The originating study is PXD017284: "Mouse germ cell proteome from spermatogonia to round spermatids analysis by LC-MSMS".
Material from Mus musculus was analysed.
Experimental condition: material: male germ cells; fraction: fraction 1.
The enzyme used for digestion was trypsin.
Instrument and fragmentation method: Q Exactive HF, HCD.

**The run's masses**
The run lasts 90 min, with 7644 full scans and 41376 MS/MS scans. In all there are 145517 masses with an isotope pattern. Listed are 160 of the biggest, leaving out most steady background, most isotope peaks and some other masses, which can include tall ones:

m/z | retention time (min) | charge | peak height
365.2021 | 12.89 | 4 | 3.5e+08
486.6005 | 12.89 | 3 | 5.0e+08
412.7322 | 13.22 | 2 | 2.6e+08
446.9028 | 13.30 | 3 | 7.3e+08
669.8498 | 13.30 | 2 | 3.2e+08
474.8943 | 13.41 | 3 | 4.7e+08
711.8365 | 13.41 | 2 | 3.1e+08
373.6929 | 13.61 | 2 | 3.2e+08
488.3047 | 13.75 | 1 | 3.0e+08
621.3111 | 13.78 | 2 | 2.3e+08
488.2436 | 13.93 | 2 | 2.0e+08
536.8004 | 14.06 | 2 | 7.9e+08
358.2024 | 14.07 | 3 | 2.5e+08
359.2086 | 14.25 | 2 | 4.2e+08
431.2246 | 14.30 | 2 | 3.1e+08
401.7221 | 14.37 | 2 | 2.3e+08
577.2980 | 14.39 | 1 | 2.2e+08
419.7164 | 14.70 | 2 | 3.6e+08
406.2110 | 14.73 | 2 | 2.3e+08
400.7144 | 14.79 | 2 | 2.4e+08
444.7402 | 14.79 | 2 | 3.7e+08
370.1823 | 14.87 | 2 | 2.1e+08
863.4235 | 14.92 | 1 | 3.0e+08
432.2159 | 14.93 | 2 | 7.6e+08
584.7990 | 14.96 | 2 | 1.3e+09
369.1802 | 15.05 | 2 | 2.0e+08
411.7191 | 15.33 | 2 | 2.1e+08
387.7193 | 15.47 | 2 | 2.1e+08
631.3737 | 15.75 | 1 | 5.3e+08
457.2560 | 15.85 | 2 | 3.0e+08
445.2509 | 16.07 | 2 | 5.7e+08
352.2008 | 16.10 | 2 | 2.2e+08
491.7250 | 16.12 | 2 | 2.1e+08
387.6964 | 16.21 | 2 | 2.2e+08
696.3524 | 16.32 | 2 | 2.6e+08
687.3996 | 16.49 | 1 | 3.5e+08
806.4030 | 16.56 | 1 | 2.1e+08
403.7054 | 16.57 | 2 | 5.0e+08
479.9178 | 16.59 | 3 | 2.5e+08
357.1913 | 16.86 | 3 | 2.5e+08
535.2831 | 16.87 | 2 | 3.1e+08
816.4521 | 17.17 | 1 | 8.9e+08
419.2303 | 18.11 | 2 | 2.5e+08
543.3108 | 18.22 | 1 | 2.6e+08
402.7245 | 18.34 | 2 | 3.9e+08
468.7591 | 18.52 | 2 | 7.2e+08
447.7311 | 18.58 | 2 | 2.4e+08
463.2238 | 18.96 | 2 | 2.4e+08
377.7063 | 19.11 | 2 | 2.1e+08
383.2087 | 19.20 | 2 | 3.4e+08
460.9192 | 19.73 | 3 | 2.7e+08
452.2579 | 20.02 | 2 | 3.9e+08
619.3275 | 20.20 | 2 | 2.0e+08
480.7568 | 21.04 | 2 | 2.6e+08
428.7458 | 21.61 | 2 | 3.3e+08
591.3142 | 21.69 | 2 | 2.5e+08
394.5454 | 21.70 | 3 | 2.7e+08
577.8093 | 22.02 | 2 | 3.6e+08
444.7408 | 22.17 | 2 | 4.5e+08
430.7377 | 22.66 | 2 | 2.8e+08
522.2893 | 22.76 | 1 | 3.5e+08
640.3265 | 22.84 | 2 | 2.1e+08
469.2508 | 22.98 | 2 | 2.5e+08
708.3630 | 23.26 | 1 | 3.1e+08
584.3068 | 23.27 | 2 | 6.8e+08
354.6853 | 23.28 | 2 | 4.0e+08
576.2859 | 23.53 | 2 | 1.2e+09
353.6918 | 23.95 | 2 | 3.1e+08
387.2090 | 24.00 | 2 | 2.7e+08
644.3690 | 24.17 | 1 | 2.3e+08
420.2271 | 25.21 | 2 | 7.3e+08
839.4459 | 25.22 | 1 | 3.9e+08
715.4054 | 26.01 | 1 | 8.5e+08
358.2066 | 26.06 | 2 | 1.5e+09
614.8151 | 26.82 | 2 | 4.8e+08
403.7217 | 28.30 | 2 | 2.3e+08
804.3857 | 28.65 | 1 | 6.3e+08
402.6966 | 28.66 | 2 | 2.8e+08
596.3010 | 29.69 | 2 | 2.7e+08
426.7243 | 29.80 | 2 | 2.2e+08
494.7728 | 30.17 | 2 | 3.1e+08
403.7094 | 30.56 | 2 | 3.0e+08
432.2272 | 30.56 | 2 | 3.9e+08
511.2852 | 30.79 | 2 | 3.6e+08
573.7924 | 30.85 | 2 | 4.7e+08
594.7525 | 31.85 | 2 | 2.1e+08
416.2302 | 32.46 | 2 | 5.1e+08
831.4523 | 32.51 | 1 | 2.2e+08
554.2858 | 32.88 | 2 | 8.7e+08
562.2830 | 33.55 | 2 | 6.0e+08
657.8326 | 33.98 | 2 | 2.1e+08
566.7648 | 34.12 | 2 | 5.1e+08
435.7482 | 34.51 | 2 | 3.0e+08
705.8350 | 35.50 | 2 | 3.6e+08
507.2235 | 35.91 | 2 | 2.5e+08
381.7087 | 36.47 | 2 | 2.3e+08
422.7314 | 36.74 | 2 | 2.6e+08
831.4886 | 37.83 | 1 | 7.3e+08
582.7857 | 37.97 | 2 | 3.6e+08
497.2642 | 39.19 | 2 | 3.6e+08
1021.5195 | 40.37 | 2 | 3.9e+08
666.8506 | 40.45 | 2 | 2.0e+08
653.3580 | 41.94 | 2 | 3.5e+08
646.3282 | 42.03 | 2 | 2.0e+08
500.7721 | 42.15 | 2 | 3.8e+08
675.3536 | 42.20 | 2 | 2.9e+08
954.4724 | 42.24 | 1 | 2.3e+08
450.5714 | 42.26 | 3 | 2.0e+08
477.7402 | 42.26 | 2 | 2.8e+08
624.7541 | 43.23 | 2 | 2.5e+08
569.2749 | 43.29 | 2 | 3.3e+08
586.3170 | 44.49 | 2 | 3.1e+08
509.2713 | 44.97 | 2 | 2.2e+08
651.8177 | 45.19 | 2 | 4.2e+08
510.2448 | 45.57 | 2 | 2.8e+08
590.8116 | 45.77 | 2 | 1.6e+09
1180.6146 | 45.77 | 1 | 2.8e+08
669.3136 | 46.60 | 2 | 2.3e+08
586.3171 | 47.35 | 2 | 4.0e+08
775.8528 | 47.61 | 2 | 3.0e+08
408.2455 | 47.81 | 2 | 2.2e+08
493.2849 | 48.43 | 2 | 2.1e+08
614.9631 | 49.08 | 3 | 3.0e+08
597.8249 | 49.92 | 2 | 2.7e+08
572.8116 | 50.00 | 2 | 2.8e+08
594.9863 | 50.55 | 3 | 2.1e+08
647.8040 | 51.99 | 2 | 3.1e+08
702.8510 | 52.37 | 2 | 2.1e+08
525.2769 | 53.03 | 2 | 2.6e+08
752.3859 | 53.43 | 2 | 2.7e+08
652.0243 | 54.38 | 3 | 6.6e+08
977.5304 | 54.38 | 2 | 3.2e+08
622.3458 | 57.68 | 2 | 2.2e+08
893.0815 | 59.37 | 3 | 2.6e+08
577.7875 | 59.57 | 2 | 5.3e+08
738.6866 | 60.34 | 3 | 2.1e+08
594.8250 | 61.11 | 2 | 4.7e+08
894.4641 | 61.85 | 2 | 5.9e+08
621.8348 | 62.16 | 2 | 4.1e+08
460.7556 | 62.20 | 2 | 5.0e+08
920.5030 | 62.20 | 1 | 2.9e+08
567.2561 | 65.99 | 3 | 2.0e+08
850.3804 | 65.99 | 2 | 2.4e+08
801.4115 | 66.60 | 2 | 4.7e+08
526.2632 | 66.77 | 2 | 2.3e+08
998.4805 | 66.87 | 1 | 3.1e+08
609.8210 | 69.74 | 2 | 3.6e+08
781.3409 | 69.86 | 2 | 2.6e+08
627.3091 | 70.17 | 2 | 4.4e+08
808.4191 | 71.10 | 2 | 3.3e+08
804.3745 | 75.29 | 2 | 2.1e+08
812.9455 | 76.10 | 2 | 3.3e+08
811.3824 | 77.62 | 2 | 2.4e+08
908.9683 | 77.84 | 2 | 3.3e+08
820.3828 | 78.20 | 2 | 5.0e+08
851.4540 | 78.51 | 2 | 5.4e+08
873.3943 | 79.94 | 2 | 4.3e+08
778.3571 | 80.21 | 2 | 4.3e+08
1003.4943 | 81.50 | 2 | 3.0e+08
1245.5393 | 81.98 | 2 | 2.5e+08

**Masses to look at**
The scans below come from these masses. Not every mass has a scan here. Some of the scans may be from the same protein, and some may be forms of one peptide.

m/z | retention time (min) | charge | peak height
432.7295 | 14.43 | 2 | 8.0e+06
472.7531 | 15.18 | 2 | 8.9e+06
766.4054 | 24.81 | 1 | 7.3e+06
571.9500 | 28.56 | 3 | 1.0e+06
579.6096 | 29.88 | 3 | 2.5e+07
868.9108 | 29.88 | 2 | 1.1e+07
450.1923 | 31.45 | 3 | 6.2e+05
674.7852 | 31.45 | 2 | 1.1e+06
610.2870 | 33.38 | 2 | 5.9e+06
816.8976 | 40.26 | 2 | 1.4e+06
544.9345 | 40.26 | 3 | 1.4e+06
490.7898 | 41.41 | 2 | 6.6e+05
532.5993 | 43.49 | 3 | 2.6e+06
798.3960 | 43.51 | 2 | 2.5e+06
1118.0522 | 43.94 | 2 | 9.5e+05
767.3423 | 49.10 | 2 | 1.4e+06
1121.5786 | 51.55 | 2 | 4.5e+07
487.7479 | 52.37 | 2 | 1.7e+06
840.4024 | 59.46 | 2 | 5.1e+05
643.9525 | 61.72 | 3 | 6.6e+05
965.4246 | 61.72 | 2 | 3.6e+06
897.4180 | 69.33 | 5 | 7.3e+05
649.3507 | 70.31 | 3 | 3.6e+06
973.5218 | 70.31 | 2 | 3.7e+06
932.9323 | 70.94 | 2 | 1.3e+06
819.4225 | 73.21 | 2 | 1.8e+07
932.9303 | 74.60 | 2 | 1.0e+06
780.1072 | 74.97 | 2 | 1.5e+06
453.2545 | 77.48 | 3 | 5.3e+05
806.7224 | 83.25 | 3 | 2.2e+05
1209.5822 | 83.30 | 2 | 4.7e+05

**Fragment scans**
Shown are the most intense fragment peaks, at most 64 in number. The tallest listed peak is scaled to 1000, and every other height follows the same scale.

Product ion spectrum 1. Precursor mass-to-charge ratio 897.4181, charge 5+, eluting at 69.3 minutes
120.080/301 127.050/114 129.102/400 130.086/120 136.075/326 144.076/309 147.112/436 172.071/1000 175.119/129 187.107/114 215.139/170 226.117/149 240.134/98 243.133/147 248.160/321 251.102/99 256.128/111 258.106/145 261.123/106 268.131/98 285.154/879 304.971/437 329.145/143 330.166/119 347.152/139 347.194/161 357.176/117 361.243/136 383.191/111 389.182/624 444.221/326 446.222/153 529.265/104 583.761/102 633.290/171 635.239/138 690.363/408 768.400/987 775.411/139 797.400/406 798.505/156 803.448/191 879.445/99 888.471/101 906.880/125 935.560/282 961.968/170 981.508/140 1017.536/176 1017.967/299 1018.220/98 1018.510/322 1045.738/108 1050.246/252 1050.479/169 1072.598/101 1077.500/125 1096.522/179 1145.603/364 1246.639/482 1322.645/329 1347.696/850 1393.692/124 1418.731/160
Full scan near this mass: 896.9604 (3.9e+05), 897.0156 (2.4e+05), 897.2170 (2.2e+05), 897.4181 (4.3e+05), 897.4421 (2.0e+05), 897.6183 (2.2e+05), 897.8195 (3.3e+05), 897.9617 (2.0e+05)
Marked peaks:
120.080 → imm F
129.102 → y1-H2O
130.086 → y1-NH3
136.075 → imm Y
144.076 → a2
147.112 → y1
172.071 → b2
226.117 → int(PAG)
248.160 → y2
268.131 → b3-NH3
285.154 → b3
330.166 → int(ESL)
357.176 → int(LQD)
361.243 → y3
798.505 → y8
935.560 → y9
1322.645 → y23-H2O++
Best candidate: NGLEGSSEETSFHDESLQDDREEIENNAYHIHPAGIVLTK with an M+2 precursor (tentative)
Protein: Nuclear pore complex protein Nup98-Nup96 (Nup98, Q6PFD9), if the peptide is right

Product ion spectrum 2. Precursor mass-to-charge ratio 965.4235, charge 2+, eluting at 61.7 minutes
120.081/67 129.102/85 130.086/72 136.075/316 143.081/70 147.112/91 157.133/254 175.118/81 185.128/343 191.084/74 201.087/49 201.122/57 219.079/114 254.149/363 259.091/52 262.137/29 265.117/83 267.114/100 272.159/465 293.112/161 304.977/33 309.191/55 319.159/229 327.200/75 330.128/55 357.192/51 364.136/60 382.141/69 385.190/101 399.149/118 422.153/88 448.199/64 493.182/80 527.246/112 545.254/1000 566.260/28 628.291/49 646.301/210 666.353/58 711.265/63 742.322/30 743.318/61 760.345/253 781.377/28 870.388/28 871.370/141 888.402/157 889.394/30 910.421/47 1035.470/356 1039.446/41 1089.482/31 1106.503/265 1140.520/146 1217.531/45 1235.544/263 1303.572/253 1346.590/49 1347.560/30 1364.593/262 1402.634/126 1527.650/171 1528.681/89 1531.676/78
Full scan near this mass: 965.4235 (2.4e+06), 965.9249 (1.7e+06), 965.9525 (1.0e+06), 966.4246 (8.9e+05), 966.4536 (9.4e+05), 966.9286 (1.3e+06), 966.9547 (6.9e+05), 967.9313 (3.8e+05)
Marked peaks:
120.081 → imm F
129.102 → y1-H2O
130.086 → y1-NH3
136.075 → imm Y
147.112 → y1
157.133 → a2
185.128 → b2
191.084 → int(SM-CO)
201.087 → int(EA)
201.122 → int(LS)
219.079 → int(SM)
254.149 → b3-H2O
259.091 → int(EE)
262.137 → y2
265.117 → int(YE-CO)
272.159 → b3
293.112 → int(YE)
319.159 → y3
330.128 → int(EEA)
382.141 → int(SMY)
385.190 → b4-H2O
399.149 → int(PEGD)
422.153 → int(YEE)
448.199 → y4
527.246 → y5-H2O
545.254 → y5
566.260 → b5
628.291 → y6-H2O
646.301 → y6
743.318 → y7-NH3
760.345 → y7
870.388 → y8-H2O
871.370 → y8-NH3
888.402 → y8
1035.470 → y9
1089.482 → y10-NH3
1106.503 → y10
1217.531 → y11-H2O
1235.544 → y11
1346.590 → y12-H2O
1347.560 → y12-NH3
1364.593 → y12
1527.650 → y13
Best candidate: ALSMYEEAFQNTPEGDK (confident)
Protein: Nuclear pore complex protein Nup98-Nup96 (Nup98, Q6PFD9)

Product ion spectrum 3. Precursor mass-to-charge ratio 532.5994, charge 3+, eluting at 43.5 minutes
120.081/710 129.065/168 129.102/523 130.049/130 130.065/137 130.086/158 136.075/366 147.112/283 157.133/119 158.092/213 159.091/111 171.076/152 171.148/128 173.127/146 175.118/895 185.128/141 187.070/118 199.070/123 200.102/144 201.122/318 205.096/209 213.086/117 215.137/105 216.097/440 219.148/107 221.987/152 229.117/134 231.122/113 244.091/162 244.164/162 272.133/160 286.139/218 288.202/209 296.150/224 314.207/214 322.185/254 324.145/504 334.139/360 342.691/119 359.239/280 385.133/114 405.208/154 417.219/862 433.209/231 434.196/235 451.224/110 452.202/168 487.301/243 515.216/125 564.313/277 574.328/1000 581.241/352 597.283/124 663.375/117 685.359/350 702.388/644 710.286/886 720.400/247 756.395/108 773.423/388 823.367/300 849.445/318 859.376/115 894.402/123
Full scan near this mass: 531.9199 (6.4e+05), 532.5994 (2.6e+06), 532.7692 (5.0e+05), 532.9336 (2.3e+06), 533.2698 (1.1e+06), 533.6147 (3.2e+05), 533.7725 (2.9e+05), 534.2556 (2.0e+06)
Marked peaks:
157.133 → int(LA-CO)
158.092 → y1-NH3
159.091 → imm W
175.118 → y1
185.128 → int(LA)
200.102 → int(AQ)
288.202 → y2
296.150 → a2
324.145 → b2
342.691 → y6-H2O++
359.239 → y3
434.196 → b3-H2O
452.202 → b3
487.301 → y4
574.328 → y5
581.241 → b4
685.359 → y6-NH3
702.388 → y6
710.286 → b5
756.395 → y7-NH3
773.423 → y7
823.367 → b6
894.402 → b7
Best candidate: HWQEELAQSQALR (confident)
Protein: F-box/WD repeat-containing protein 8 (Fbxw8, Q8BIA4)
Likely co-fragmented peptide: TNEGVIEFR, 2+, precursor 532.77. Ions: b2 216.097, y2 322.185, y4 564.313, y5 663.375, y6 720.400, y7 849.445

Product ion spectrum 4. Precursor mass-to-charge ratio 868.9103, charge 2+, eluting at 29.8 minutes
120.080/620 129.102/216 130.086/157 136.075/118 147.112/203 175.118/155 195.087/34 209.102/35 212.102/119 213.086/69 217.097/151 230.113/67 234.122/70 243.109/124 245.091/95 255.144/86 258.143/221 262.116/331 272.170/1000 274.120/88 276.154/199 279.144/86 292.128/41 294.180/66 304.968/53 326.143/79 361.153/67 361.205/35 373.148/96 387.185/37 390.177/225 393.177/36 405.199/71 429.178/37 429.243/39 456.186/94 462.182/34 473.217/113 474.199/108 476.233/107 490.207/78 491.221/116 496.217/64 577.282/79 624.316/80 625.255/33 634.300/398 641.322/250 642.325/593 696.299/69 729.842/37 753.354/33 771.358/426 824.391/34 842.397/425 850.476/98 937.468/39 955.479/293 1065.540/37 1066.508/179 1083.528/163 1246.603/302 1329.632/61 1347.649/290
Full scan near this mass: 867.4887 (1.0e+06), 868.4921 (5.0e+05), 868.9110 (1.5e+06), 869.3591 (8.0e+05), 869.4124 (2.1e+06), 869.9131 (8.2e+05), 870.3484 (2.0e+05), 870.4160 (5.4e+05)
Marked peaks:
120.080 → imm F
129.102 → y1-H2O
130.086 → y1-NH3
136.075 → imm Y
147.112 → y1
195.087 → int(HG)
209.102 → int(AH)
212.102 → int(QT-H2O)
230.113 → int(QT)
234.122 → a2
243.109 → int(NQ)
245.091 → b2-NH3
258.143 → y2-H2O
262.116 → b2
276.154 → y2
292.128 → int(YQ)
373.148 → b3-NH3
387.185 → y3-H2O
390.177 → b3
393.177 → int(QTY)
405.199 → y3
473.217 → b4-H2O
474.199 → b4-NH3
476.233 → y4
491.221 → b4
577.282 → y5
634.300 → y6
729.842 → y13-NH3++
753.354 → y7-H2O
771.358 → y7
824.391 → y8-H2O
842.397 → y8
937.468 → y9-H2O
955.479 → y9
1066.508 → y10-NH3
1083.528 → y10
1246.603 → y11
1329.632 → y12-H2O
1347.649 → y12
Best candidate: FNQTYQLAHGTAEEK (confident)
Protein: Tubulin--tyrosine ligase-like protein 12 (Ttll12, Q3UDE2)

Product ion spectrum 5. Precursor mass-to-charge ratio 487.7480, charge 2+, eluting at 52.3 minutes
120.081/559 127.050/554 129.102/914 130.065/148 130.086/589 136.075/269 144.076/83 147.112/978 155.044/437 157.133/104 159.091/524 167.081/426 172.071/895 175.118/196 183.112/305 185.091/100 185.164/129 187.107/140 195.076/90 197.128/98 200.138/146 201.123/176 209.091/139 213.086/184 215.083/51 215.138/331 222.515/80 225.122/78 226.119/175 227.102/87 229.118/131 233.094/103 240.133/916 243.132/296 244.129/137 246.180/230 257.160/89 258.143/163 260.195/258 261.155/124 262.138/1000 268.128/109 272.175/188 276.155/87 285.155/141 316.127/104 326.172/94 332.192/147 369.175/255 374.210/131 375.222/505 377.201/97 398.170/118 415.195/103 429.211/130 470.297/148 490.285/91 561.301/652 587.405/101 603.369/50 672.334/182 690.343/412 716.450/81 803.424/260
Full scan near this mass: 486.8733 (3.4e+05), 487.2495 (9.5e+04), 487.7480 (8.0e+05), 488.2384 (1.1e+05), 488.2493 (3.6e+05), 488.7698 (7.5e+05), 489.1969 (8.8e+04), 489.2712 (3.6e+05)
Marked peaks:
129.102 → y1-H2O
130.086 → y1-NH3
144.076 → a2
147.112 → y1
155.044 → b2-NH3
159.091 → imm W
172.071 → b2
201.123 → int(LD-CO)
215.138 → int(LE-CO)
225.122 → int(LE-H2O)
229.118 → int(LD)
243.132 → int(LE)
244.129 → y2-H2O
257.160 → a3
262.138 → y2
268.128 → b3-NH3
285.155 → b3
316.127 → int(EW)
375.222 → y3
415.195 → int(WLD)
429.211 → int(LEW)
561.301 → y4
672.334 → y5-H2O
690.343 → y5
803.424 → y6
Best candidate: GNLEWLDK (confident)
Protein: Vacuolar protein-sorting-associated protein 25 (Vps25, Q9CQ80)

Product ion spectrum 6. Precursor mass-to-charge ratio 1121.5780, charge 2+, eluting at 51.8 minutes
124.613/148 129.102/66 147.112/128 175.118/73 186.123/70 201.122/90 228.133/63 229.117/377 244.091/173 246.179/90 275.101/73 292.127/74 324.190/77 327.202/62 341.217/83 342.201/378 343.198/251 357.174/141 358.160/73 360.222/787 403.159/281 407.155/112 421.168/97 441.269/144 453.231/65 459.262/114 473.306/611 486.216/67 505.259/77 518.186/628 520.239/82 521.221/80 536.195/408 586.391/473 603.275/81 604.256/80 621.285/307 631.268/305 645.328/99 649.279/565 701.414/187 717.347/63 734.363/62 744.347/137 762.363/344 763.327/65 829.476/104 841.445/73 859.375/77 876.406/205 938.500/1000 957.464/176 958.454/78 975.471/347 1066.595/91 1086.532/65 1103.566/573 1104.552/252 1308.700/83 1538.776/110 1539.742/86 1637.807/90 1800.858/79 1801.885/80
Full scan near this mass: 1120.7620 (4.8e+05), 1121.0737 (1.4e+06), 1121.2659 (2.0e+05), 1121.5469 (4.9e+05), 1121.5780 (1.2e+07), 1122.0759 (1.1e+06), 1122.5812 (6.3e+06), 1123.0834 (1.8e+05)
Marked peaks:
175.118 → y1
201.122 → a2
229.117 → b2
244.091 → int(GEG)
324.190 → b3-H2O
342.201 → b3
357.174 → int(GEGL)
441.269 → b4
459.262 → y4
645.328 → y6
841.445 → y8
938.500 → y9
1066.595 → y10
1308.700 → y12
1637.807 → y15
1800.858 → y16
Best candidate: EVIVYVDDNQKPPVGEGLNR with an M+1 precursor (confident)
Protein: Nuclear pore complex protein Nup98-Nup96 (Nup98, Q6PFD9)

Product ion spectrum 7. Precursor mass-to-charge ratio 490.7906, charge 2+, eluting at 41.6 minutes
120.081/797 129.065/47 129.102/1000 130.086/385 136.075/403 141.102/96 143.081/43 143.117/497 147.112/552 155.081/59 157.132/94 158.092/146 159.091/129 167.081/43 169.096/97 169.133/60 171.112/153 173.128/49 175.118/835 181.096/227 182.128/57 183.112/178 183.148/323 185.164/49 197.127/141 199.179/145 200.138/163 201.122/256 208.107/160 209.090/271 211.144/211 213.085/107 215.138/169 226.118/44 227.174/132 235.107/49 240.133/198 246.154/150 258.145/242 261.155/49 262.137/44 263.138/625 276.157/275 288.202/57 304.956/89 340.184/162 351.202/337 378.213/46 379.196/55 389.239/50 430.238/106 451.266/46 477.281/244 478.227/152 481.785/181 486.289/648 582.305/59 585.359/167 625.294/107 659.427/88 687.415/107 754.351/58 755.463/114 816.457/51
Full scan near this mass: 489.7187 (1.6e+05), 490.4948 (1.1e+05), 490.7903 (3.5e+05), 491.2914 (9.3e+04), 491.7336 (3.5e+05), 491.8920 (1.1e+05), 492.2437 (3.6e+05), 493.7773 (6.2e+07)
Marked peaks:
129.102 → y1-H2O
130.086 → y1-NH3
147.112 → y1
208.107 → b2-H2O
209.090 → b2-NH3
226.118 → b2
258.145 → y2-H2O
276.157 → y2
340.184 → int(PLE)
378.213 → b4-H2O
379.196 → b4-NH3
389.239 → y3
477.281 → b5-H2O
481.785 → precursor-H2O++
486.289 → y4
585.359 → y5
687.415 → b7-H2O
755.463 → y7
816.457 → b8-H2O
Best candidate: QPGLVPLEK (confident)
Protein: Nuclear pore complex protein Nup98-Nup96 (Nup98, Q6PFD9)

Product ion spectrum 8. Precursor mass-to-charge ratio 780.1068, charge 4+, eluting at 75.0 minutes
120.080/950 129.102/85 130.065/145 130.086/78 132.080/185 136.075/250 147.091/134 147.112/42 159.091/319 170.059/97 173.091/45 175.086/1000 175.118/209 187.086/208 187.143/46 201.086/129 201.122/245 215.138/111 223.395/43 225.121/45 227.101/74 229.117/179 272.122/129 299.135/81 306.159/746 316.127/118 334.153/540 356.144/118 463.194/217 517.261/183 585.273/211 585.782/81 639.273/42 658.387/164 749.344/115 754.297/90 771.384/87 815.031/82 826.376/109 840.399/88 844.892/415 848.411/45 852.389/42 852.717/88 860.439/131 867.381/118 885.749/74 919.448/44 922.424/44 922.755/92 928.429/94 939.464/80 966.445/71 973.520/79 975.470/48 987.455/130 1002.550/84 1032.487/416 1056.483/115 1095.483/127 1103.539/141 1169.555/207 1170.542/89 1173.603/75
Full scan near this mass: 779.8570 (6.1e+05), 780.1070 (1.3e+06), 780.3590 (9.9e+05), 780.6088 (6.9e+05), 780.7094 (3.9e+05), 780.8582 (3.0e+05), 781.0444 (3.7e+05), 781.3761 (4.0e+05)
Marked peaks: none
Best candidate: no confident match

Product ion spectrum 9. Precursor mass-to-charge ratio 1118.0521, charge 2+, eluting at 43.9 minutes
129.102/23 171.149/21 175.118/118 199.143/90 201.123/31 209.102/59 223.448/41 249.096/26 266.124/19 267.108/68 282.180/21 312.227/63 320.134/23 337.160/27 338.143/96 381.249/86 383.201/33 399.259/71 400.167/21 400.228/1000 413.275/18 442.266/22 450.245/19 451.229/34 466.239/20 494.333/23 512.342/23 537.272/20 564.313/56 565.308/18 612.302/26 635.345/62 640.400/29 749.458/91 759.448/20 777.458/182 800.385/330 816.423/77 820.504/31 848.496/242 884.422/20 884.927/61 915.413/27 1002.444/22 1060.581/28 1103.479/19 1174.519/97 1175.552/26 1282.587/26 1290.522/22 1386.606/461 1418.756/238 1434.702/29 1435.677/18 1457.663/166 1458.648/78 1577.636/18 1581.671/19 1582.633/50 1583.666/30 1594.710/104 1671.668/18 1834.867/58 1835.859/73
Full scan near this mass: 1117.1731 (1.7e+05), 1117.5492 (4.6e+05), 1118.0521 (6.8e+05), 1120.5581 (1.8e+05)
Marked peaks:
171.149 → a2
175.118 → y1
199.143 → b2
201.123 → int(LS)
209.102 → int(HA)
266.124 → int(QH)
312.227 → b3
337.160 → int(QHA)
381.249 → b4-H2O
383.201 → y3-NH3
399.259 → b4
400.228 → y3
413.275 → int(VLSL)
442.266 → int(LSLQ)
450.245 → int(LQHA)
466.239 → int(SLQH)
494.333 → b5-H2O
512.342 → b5
612.302 → y5
640.400 → b6
749.458 → a7
759.448 → b7-H2O
777.458 → b7
800.385 → y7
820.504 → a8
848.496 → b8
915.413 → y8
1002.444 → y9
1060.581 → b10
1174.519 → y11
1386.606 → y13
1434.702 → b14
1594.710 → y15
1834.867 → b18
1835.859 → y17
Best candidate: VVLSLQHAPDATSN(deam)STPDPQR with an M+1 precursor (fairly confident)
Protein: Nuclear pore complex protein Nup98-Nup96 (Nup98, Q6PFD9)

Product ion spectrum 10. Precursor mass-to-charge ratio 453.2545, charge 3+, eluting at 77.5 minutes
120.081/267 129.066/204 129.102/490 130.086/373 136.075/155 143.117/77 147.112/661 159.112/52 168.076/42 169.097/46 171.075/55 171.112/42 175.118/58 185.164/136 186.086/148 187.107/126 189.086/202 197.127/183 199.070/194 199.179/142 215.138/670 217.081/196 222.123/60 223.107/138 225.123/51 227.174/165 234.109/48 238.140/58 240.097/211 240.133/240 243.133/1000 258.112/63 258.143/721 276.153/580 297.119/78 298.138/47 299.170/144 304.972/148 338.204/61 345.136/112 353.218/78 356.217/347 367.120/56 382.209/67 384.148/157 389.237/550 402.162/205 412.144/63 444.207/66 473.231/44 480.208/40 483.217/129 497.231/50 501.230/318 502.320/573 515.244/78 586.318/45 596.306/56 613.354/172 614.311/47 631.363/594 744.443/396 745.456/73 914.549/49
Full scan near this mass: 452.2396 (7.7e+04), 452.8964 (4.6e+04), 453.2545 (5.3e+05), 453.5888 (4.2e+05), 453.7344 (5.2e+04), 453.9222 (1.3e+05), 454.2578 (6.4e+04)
Marked peaks:
129.102 → y1-H2O
130.086 → y1-NH3
143.117 → int(GL-CO)
147.112 → y1
159.112 → a2
169.097 → b2-H2O
171.112 → int(GL)
186.086 → int(QG)
187.107 → b2
189.086 → int(SE-CO)
199.070 → int(SE-H2O)
199.179 → int(LI-CO)
215.138 → int(IE-CO)
217.081 → int(SE)
225.123 → int(IE-H2O)
227.174 → int(LI)
243.133 → int(IE)
258.143 → y2-H2O
276.153 → y2
298.138 → b3-H2O
299.170 → int(QGL)
338.204 → int(LIE-H2O)
345.136 → int(SEQ)
356.217 → int(LIE)
389.237 → y3
402.162 → int(SEQG)
444.207 → b4
473.231 → a5
483.217 → b5-H2O
501.230 → b5
502.320 → y4
586.318 → a6
596.306 → b6-H2O
613.354 → y5-H2O
614.311 → b6
631.363 → y5
744.443 → y6
914.549 → y8
Best candidate: VSEQGLIEILEK (confident)
Protein: Programmed cell death protein 5 (Pdcd5, P56812)

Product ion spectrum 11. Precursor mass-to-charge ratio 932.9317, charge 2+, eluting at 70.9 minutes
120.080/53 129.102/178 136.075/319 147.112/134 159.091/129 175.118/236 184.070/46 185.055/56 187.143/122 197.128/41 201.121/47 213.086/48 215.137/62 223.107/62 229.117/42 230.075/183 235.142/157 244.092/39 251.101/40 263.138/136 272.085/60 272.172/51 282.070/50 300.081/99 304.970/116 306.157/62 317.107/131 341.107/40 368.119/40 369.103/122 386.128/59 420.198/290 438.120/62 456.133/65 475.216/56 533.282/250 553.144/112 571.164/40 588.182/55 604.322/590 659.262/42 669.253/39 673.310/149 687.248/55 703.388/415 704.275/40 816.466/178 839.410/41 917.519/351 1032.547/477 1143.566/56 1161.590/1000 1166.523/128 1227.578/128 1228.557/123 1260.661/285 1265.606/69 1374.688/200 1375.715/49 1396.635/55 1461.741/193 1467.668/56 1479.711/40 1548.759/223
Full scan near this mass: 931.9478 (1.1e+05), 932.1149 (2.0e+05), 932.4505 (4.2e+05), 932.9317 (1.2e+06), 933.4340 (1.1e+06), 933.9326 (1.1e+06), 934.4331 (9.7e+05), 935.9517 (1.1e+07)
Marked peaks:
175.118 → y1
187.143 → int(TI-CO)
197.128 → int(TI-H2O)
201.121 → int(VE-CO)
215.137 → int(TI)
229.117 → int(VE)
230.075 → b2
300.081 → b3-NH3
306.157 → y2
317.107 → b3
386.128 → b4-H2O
420.198 → y3
533.282 → y4
588.182 → b6-NH3
604.322 → y5
687.248 → b7-NH3
703.388 → y6
704.275 → b7
816.466 → y7
917.519 → y8
1032.547 → y9
1143.566 → y10-H2O
1161.590 → y10
1260.661 → y11
1374.688 → y12
1461.741 → y13
1548.759 → y14
Best candidate: NN(deam)SSSNVEDTIVALNMR (leaning); or N(deam)NSSSNVEDTIVALNMR (doubtful)
Same sequence; the site is what is uncertain.
Protein: Nuclear pore complex protein Nup98-Nup96 (Nup98, Q6PFD9)

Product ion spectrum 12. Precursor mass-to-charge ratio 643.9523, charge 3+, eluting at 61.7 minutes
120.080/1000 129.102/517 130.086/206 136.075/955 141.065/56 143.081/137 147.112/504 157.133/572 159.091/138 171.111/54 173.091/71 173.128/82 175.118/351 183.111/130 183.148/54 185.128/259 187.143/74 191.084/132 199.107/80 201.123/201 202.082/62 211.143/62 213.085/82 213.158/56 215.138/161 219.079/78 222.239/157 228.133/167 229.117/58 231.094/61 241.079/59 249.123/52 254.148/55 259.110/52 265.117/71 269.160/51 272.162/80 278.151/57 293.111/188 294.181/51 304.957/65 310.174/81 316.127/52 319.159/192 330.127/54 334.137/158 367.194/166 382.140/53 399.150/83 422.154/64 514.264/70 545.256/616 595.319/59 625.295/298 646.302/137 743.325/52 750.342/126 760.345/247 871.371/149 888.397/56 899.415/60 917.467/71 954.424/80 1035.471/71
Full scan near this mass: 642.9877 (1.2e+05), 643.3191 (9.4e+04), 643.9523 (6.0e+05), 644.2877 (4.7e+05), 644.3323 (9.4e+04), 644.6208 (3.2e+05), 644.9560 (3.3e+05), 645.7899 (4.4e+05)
The same neutral mass as scan 2, in a different charge state and at about the same time. Recurring here: that scan's b3, y1, y3, y5, y6, y7, y8 and y9.
Marked peaks:
120.080 → imm F
129.102 → y1-H2O
130.086 → y1-NH3
136.075 → imm Y
147.112 → y1
157.133 → a2
171.111 → int(TP-CO)
173.128 → int(LS-CO)
183.111 → int(LS-H2O)
185.128 → b2
191.084 → int(SM-CO)
199.107 → int(TP)
201.123 → int(LS)
219.079 → int(SM)
254.148 → b3-H2O
265.117 → int(YE-CO)
272.162 → b3
293.111 → int(YE)
319.159 → y3
330.127 → int(EEA)
382.140 → int(SMY)
399.150 → int(PEGD)
422.154 → int(YEE)
545.256 → y5
646.302 → y6
743.325 → y7-NH3
760.345 → y7
871.371 → y8-NH3
888.397 → y8
1035.471 → y9
Best candidate: ALSMYEEAFQNTPEGDK (confident)
Protein: Nuclear pore complex protein Nup98-Nup96 (Nup98, Q6PFD9)

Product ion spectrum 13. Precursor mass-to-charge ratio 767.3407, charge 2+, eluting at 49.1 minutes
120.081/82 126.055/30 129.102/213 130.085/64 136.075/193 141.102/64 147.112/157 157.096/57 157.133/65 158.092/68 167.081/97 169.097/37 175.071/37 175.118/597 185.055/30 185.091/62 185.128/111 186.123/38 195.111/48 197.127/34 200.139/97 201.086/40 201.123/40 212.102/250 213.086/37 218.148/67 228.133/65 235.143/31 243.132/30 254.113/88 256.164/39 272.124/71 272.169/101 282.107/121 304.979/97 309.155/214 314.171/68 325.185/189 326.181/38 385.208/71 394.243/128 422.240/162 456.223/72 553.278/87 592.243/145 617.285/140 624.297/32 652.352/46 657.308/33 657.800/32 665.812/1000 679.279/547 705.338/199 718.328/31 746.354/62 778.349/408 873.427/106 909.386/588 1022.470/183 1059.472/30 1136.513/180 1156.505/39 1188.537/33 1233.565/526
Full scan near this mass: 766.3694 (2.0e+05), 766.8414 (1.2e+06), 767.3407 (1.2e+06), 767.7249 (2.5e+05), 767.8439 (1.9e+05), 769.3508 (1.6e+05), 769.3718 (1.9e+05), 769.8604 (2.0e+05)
Marked peaks:
157.096 → int(SP-CO)
158.092 → y1-NH3
167.081 → int(SP-H2O)
175.071 → a2
175.118 → y1
185.055 → b2-H2O
185.091 → int(SP)
195.111 → int(PP)
200.139 → int(NL-CO)
212.102 → int(PN)
228.133 → int(NL)
272.124 → a3
282.107 → b3-H2O
309.155 → int(PPN)
325.185 → int(PNL)
422.240 → int(PPNL)
456.223 → int(PNLM)
553.278 → int(PPNLM)
592.243 → y5
617.285 → y11++
624.297 → b6
665.812 → y12++
679.279 → y6
778.349 → y7
909.386 → y8
1022.470 → y9
1136.513 → y10
1233.565 → y11
Best candidate: DSPPNLMVSGNMDR with an M+1 precursor (confident)
Protein: F-box/WD repeat-containing protein 8 (Fbxw8, Q8BIA4)

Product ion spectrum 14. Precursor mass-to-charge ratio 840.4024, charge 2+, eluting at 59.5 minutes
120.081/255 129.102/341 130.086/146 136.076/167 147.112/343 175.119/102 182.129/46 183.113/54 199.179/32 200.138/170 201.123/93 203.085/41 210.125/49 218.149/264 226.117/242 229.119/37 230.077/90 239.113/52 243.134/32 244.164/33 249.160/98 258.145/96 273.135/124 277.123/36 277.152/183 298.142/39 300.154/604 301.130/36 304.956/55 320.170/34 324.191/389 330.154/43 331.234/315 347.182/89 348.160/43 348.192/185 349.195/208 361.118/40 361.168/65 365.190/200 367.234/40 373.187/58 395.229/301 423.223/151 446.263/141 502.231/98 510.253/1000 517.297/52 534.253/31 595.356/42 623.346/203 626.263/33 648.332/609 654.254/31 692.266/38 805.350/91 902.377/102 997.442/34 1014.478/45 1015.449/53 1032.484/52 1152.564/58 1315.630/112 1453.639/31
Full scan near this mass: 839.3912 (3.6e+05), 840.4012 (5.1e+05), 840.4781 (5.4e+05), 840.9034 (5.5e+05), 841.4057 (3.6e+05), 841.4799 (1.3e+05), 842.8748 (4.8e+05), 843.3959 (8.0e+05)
Marked peaks:
120.081 → imm F
129.102 → y1-H2O
130.086 → y1-NH3
136.076 → imm Y
147.112 → y1
200.138 → a2
210.125 → b2-H2O
226.117 → int(PQ)
258.145 → y2-H2O
273.135 → int(HY-CO)
301.130 → int(HY)
347.182 → b3-H2O
348.160 → b3-NH3
365.190 → b3
373.187 → int(PQF)
423.223 → y3
502.231 → int(PQFE)
510.253 → b4-H2O
534.253 → y4-NH3
626.263 → b5-NH3
648.332 → y5
902.377 → b7-NH3
1014.478 → b8-H2O
1015.449 → b8-NH3
1032.484 → b8
1152.564 → y9
1315.630 → y10
Best candidate: QVHYN(deam)EFIPQFEK (fairly confident)
Protein: Tubulin--tyrosine ligase-like protein 12 (Ttll12, Q3UDE2)

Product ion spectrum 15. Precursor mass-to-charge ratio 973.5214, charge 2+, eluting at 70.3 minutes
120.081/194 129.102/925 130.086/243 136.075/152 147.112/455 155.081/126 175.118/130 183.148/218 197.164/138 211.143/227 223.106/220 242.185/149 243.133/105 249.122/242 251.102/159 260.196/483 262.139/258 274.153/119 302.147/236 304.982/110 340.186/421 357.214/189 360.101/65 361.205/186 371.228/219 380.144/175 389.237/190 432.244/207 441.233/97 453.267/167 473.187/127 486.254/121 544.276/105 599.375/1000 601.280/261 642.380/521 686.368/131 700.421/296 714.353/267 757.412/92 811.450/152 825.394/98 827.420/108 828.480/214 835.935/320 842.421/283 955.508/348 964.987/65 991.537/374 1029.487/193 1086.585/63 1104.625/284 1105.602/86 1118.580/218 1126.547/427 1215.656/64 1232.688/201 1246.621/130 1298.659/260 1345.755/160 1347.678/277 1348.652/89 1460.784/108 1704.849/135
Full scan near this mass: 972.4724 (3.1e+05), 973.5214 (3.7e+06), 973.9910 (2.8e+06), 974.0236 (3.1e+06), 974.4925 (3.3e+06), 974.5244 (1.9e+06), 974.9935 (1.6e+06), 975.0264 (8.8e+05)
Marked peaks:
129.102 → y1-H2O
130.086 → y1-NH3
136.075 → imm Y
147.112 → y1
183.148 → int(PL-CO)
211.143 → int(PL)
242.185 → b2
243.133 → int(LE)
260.196 → y2
340.186 → b3-NH3
357.214 → b3
360.101 → int(DED)
371.228 → y3-H2O
389.237 → y3
441.233 → int(TPLE)
453.267 → int(PLEL)
473.187 → int(LDED)
486.254 → b4
599.375 → y5
601.280 → b5
686.368 → a6
700.421 → y6
714.353 → b6
811.450 → y7-NH3
825.394 → b7-NH3
828.480 → y7
842.421 → b7
955.508 → b8
991.537 → y8
1104.625 → y9
1118.580 → b9
1215.656 → y10-NH3
1232.688 → y10
1246.621 → b10
1345.755 → y11
1347.678 → b11
1460.784 → y12
1704.849 → y14
Best candidate: KLDEDLQLYQTPLELK (confident)
Protein: Nuclear pore complex protein Nup98-Nup96 (Nup98, Q6PFD9)

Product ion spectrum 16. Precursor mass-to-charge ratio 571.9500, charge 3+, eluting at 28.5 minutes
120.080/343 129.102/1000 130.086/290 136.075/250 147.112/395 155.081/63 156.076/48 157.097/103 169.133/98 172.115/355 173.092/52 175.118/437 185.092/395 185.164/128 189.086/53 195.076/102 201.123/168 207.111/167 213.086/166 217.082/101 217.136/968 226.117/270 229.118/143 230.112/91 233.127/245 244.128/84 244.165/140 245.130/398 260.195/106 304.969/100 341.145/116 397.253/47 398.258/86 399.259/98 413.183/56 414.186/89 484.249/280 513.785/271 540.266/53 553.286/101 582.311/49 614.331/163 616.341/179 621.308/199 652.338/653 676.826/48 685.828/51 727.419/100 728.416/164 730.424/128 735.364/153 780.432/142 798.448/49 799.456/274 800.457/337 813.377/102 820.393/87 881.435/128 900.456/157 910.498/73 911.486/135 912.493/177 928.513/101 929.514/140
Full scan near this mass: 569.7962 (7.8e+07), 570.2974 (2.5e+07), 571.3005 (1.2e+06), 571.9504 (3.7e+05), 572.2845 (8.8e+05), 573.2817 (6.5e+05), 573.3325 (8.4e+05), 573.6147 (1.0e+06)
Marked peaks:
175.118 → y1
217.136 → a2
245.130 → b2
484.249 → y4
621.308 → y12++
652.338 → y6
676.826 → y13-H2O++
685.828 → y13++
735.364 → y14++
780.432 → y7
Best candidate: MLVESGTTDKPAPPDR (fairly confident)
Protein: E3 ubiquitin-protein ligase HERC2 (Herc2, Q4U2R1)

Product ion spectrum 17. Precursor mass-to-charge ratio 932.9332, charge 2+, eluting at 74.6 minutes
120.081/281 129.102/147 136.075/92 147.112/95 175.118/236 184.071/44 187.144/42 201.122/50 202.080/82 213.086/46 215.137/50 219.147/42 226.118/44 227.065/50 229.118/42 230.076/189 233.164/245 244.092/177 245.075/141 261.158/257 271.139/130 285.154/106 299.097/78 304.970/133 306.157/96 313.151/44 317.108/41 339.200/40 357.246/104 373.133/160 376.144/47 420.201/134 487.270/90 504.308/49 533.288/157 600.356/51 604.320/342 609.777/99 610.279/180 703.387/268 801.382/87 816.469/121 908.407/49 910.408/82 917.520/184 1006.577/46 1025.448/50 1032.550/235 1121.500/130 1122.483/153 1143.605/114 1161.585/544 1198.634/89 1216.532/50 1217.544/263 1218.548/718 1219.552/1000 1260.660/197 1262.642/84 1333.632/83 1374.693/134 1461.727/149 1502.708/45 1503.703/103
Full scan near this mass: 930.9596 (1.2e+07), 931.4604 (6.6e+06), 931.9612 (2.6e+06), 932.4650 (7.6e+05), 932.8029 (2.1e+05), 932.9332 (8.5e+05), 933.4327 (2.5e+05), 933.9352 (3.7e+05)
Marked peaks:
175.118 → y1
202.080 → a2
230.076 → b2
299.097 → b3-H2O
306.157 → y2
317.108 → b3
376.144 → int(SSSN)
420.201 → y3
533.288 → y4
604.320 → y5
703.387 → y6
816.469 → y7
917.520 → y8
1032.550 → y9
1161.585 → y10
1260.660 → y11
1374.693 → y12
1461.727 → y13
Best candidate: NN(deam)SSSNVEDTIVALNMR (tentative); or N(deam)NSSSNVEDTIVALNMR (doubtful)
Same sequence; the site is what is uncertain.
Protein: Nuclear pore complex protein Nup98-Nup96 (Nup98, Q6PFD9)

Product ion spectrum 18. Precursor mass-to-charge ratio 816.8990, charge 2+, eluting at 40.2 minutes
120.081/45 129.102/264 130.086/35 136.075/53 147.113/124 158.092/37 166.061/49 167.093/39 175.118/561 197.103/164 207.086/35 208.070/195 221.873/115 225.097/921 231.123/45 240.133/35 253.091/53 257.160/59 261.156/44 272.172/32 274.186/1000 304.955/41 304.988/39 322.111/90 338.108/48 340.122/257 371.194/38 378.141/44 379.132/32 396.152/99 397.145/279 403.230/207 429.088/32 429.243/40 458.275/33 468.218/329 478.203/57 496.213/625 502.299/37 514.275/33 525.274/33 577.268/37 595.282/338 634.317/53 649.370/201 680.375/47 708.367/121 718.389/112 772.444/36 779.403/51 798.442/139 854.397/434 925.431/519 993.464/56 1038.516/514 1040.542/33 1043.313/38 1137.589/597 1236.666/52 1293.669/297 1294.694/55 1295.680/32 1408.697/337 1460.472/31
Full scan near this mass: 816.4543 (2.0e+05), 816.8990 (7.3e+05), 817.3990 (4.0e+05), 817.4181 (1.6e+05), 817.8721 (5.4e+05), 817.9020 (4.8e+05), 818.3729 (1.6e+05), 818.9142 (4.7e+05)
Marked peaks:
136.075 → imm Y
158.092 → y1-NH3
175.118 → y1
197.103 → a2
207.086 → b2-H2O
225.097 → b2
253.091 → int(HD)
257.160 → y2-NH3
274.186 → y2
322.111 → b3-H2O
340.122 → b3
379.132 → b4-H2O
397.145 → b4
468.218 → a5
478.203 → b5-H2O
496.213 → b5
577.268 → b6-H2O
595.282 → b6
634.317 → y6
708.367 → b7
779.403 → b8
854.397 → y8
925.431 → y9
1038.516 → y10
1137.589 → y11
1236.666 → y12
1293.669 → y13
1408.697 → y14
Best candidate: SHDGVVIAGYTSGDVR (confident)
Protein: F-box/WD repeat-containing protein 8 (Fbxw8, Q8BIA4)

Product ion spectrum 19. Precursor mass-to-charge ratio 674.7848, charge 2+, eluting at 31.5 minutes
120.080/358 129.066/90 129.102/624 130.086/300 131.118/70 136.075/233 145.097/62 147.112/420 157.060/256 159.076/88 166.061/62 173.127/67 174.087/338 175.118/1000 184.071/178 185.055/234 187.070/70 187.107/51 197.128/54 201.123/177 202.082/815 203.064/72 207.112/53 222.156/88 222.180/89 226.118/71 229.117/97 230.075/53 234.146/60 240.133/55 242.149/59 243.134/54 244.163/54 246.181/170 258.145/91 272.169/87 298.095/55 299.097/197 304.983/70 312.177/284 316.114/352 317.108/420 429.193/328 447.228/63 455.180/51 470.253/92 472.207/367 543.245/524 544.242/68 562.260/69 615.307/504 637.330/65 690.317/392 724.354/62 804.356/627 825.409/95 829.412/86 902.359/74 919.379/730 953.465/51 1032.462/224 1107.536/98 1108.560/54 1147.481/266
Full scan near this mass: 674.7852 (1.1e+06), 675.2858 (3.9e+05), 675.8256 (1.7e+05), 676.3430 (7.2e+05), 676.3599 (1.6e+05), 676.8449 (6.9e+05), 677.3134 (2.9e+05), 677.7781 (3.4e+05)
Marked peaks:
120.080 → imm F
174.087 → a2
175.118 → y1
184.071 → b2-H2O
185.055 → b2-NH3
201.123 → int(DL-CO)
202.082 → b2
203.064 → int(SD)
229.117 → int(DL)
230.075 → int(DN)
298.095 → int(C(cam)H)
299.097 → b3-H2O
312.177 → y2
317.108 → b3
455.180 → y3-NH3
472.207 → y3
543.245 → y4
690.317 → y5
804.356 → y6
902.359 → y7-NH3
919.379 → y7
1032.462 → y8
1147.481 → y9
Best candidate: NSDLDNFAC(cam)HR (confident)
Protein: F-box/WD repeat-containing protein 8 (Fbxw8, Q8BIA4)

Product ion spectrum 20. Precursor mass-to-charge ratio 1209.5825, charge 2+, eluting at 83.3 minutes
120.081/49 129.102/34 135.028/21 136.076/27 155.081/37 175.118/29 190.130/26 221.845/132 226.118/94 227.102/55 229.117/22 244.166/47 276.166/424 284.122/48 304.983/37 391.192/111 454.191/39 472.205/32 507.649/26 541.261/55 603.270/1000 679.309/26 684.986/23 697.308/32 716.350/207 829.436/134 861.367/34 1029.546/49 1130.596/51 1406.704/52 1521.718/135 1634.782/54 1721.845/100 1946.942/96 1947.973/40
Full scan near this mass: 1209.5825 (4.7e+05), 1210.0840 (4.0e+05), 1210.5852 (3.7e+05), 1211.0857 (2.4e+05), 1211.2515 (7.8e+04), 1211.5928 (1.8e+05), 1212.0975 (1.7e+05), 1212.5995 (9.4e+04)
Marked peaks:
120.081 → imm F
155.081 → int(GP)
175.118 → y1
226.118 → int(PQ)
227.102 → int(PE)
229.117 → int(LD)
276.166 → y2
284.122 → int(GPE)
391.192 → y3
454.191 → b5-H2O
472.205 → b5
541.261 → int(PQSLD)
603.270 → y5
679.309 → b7-H2O
697.308 → b7
716.350 → y6
829.436 → y7
1029.546 → y9
1130.596 → y10
1406.704 → y12
1521.718 → y13
1634.782 → y14
1721.845 → y15
1946.942 → y17
Best candidate: TSGPEPQSLDEFTSLLIPDDTR (confident)
Protein: E3 ubiquitin-protein ligase HERC2 (Herc2, Q4U2R1)

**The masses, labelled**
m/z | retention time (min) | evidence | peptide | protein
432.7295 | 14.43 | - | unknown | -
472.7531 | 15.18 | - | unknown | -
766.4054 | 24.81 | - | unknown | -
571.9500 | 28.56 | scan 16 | MLVESGTTDKPAPPDR | Herc2
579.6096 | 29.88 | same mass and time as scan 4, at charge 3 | FNQTYQLAHGTAEEK | Ttll12
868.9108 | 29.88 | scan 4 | FNQTYQLAHGTAEEK | Ttll12
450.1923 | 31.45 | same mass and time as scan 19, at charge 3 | NSDLDNFAC(cam)HR | Fbxw8
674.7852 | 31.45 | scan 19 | NSDLDNFAC(cam)HR | Fbxw8
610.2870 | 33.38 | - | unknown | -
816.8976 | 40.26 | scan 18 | SHDGVVIAGYTSGDVR | Fbxw8
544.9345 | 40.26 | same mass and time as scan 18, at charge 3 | SHDGVVIAGYTSGDVR | Fbxw8
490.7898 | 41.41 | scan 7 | QPGLVPLEK | Nup98
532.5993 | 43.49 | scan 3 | HWQEELAQSQALR | Fbxw8
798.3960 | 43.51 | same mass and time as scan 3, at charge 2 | HWQEELAQSQALR | Fbxw8
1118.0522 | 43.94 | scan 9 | VVLSLQHAPDATSN(deam)STPDPQR with an M+1 precursor | Nup98
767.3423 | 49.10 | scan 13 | DSPPNLMVSGNMDR with an M+1 precursor | Fbxw8
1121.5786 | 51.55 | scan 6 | EVIVYVDDNQKPPVGEGLNR with an M+1 precursor | Nup98
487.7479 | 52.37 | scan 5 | GNLEWLDK | Vps25
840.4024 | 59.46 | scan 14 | QVHYN(deam)EFIPQFEK | Ttll12
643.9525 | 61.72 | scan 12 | ALSMYEEAFQNTPEGDK | Nup98
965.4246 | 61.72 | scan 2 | ALSMYEEAFQNTPEGDK | Nup98
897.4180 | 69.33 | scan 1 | NGLEGSSEETSFHDESLQDDREEIENNAYHIHPAGIVLTK with an M+2 precursor (uncertain) | Nup98, if the peptide is right
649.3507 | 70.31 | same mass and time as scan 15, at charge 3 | KLDEDLQLYQTPLELK | Nup98
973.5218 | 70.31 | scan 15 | KLDEDLQLYQTPLELK | Nup98
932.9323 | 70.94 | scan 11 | NN(deam)SSSNVEDTIVALNMR (site uncertain) | Nup98
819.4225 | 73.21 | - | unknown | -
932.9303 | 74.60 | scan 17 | NN(deam)SSSNVEDTIVALNMR (site uncertain) | Nup98
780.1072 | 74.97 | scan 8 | unknown | -
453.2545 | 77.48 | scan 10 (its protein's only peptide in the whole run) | VSEQGLIEILEK | Pdcd5 (rests on one peptide)
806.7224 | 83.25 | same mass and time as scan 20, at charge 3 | TSGPEPQSLDEFTSLLIPDDTR | Herc2
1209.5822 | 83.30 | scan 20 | TSGPEPQSLDEFTSLLIPDDTR | Herc2

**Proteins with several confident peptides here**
- Scans 2, 6, 7, 9, 11, 12, 15 and 17: 6 peptides of Nuclear pore complex protein Nup98-Nup96 (Nup98, Q6PFD9). These scans cover residues 678-694, 798-817, 1113-1121, 1206-1221, 1444-1460 and 1756-1776 of its 1816 residues. Scan 1 may belong here too.
- Scans 3, 13, 18 and 19: 4 peptides of F-box/WD repeat-containing protein 8 (Fbxw8, Q8BIA4). These scans cover residues 12-24, 218-233, 442-455 and 540-550 of its 598 residues.
- Scans 4 and 14: 2 peptides of Tubulin--tyrosine ligase-like protein 12 (Ttll12, Q3UDE2). These scans cover residues 168-182 and 520-532 of its 639 residues.
- Scans 16 and 20: 2 peptides of E3 ubiquitin-protein ligase HERC2 (Herc2, Q4U2R1). These scans cover residues 2000-2015 and 3528-3549 of its 4836 residues.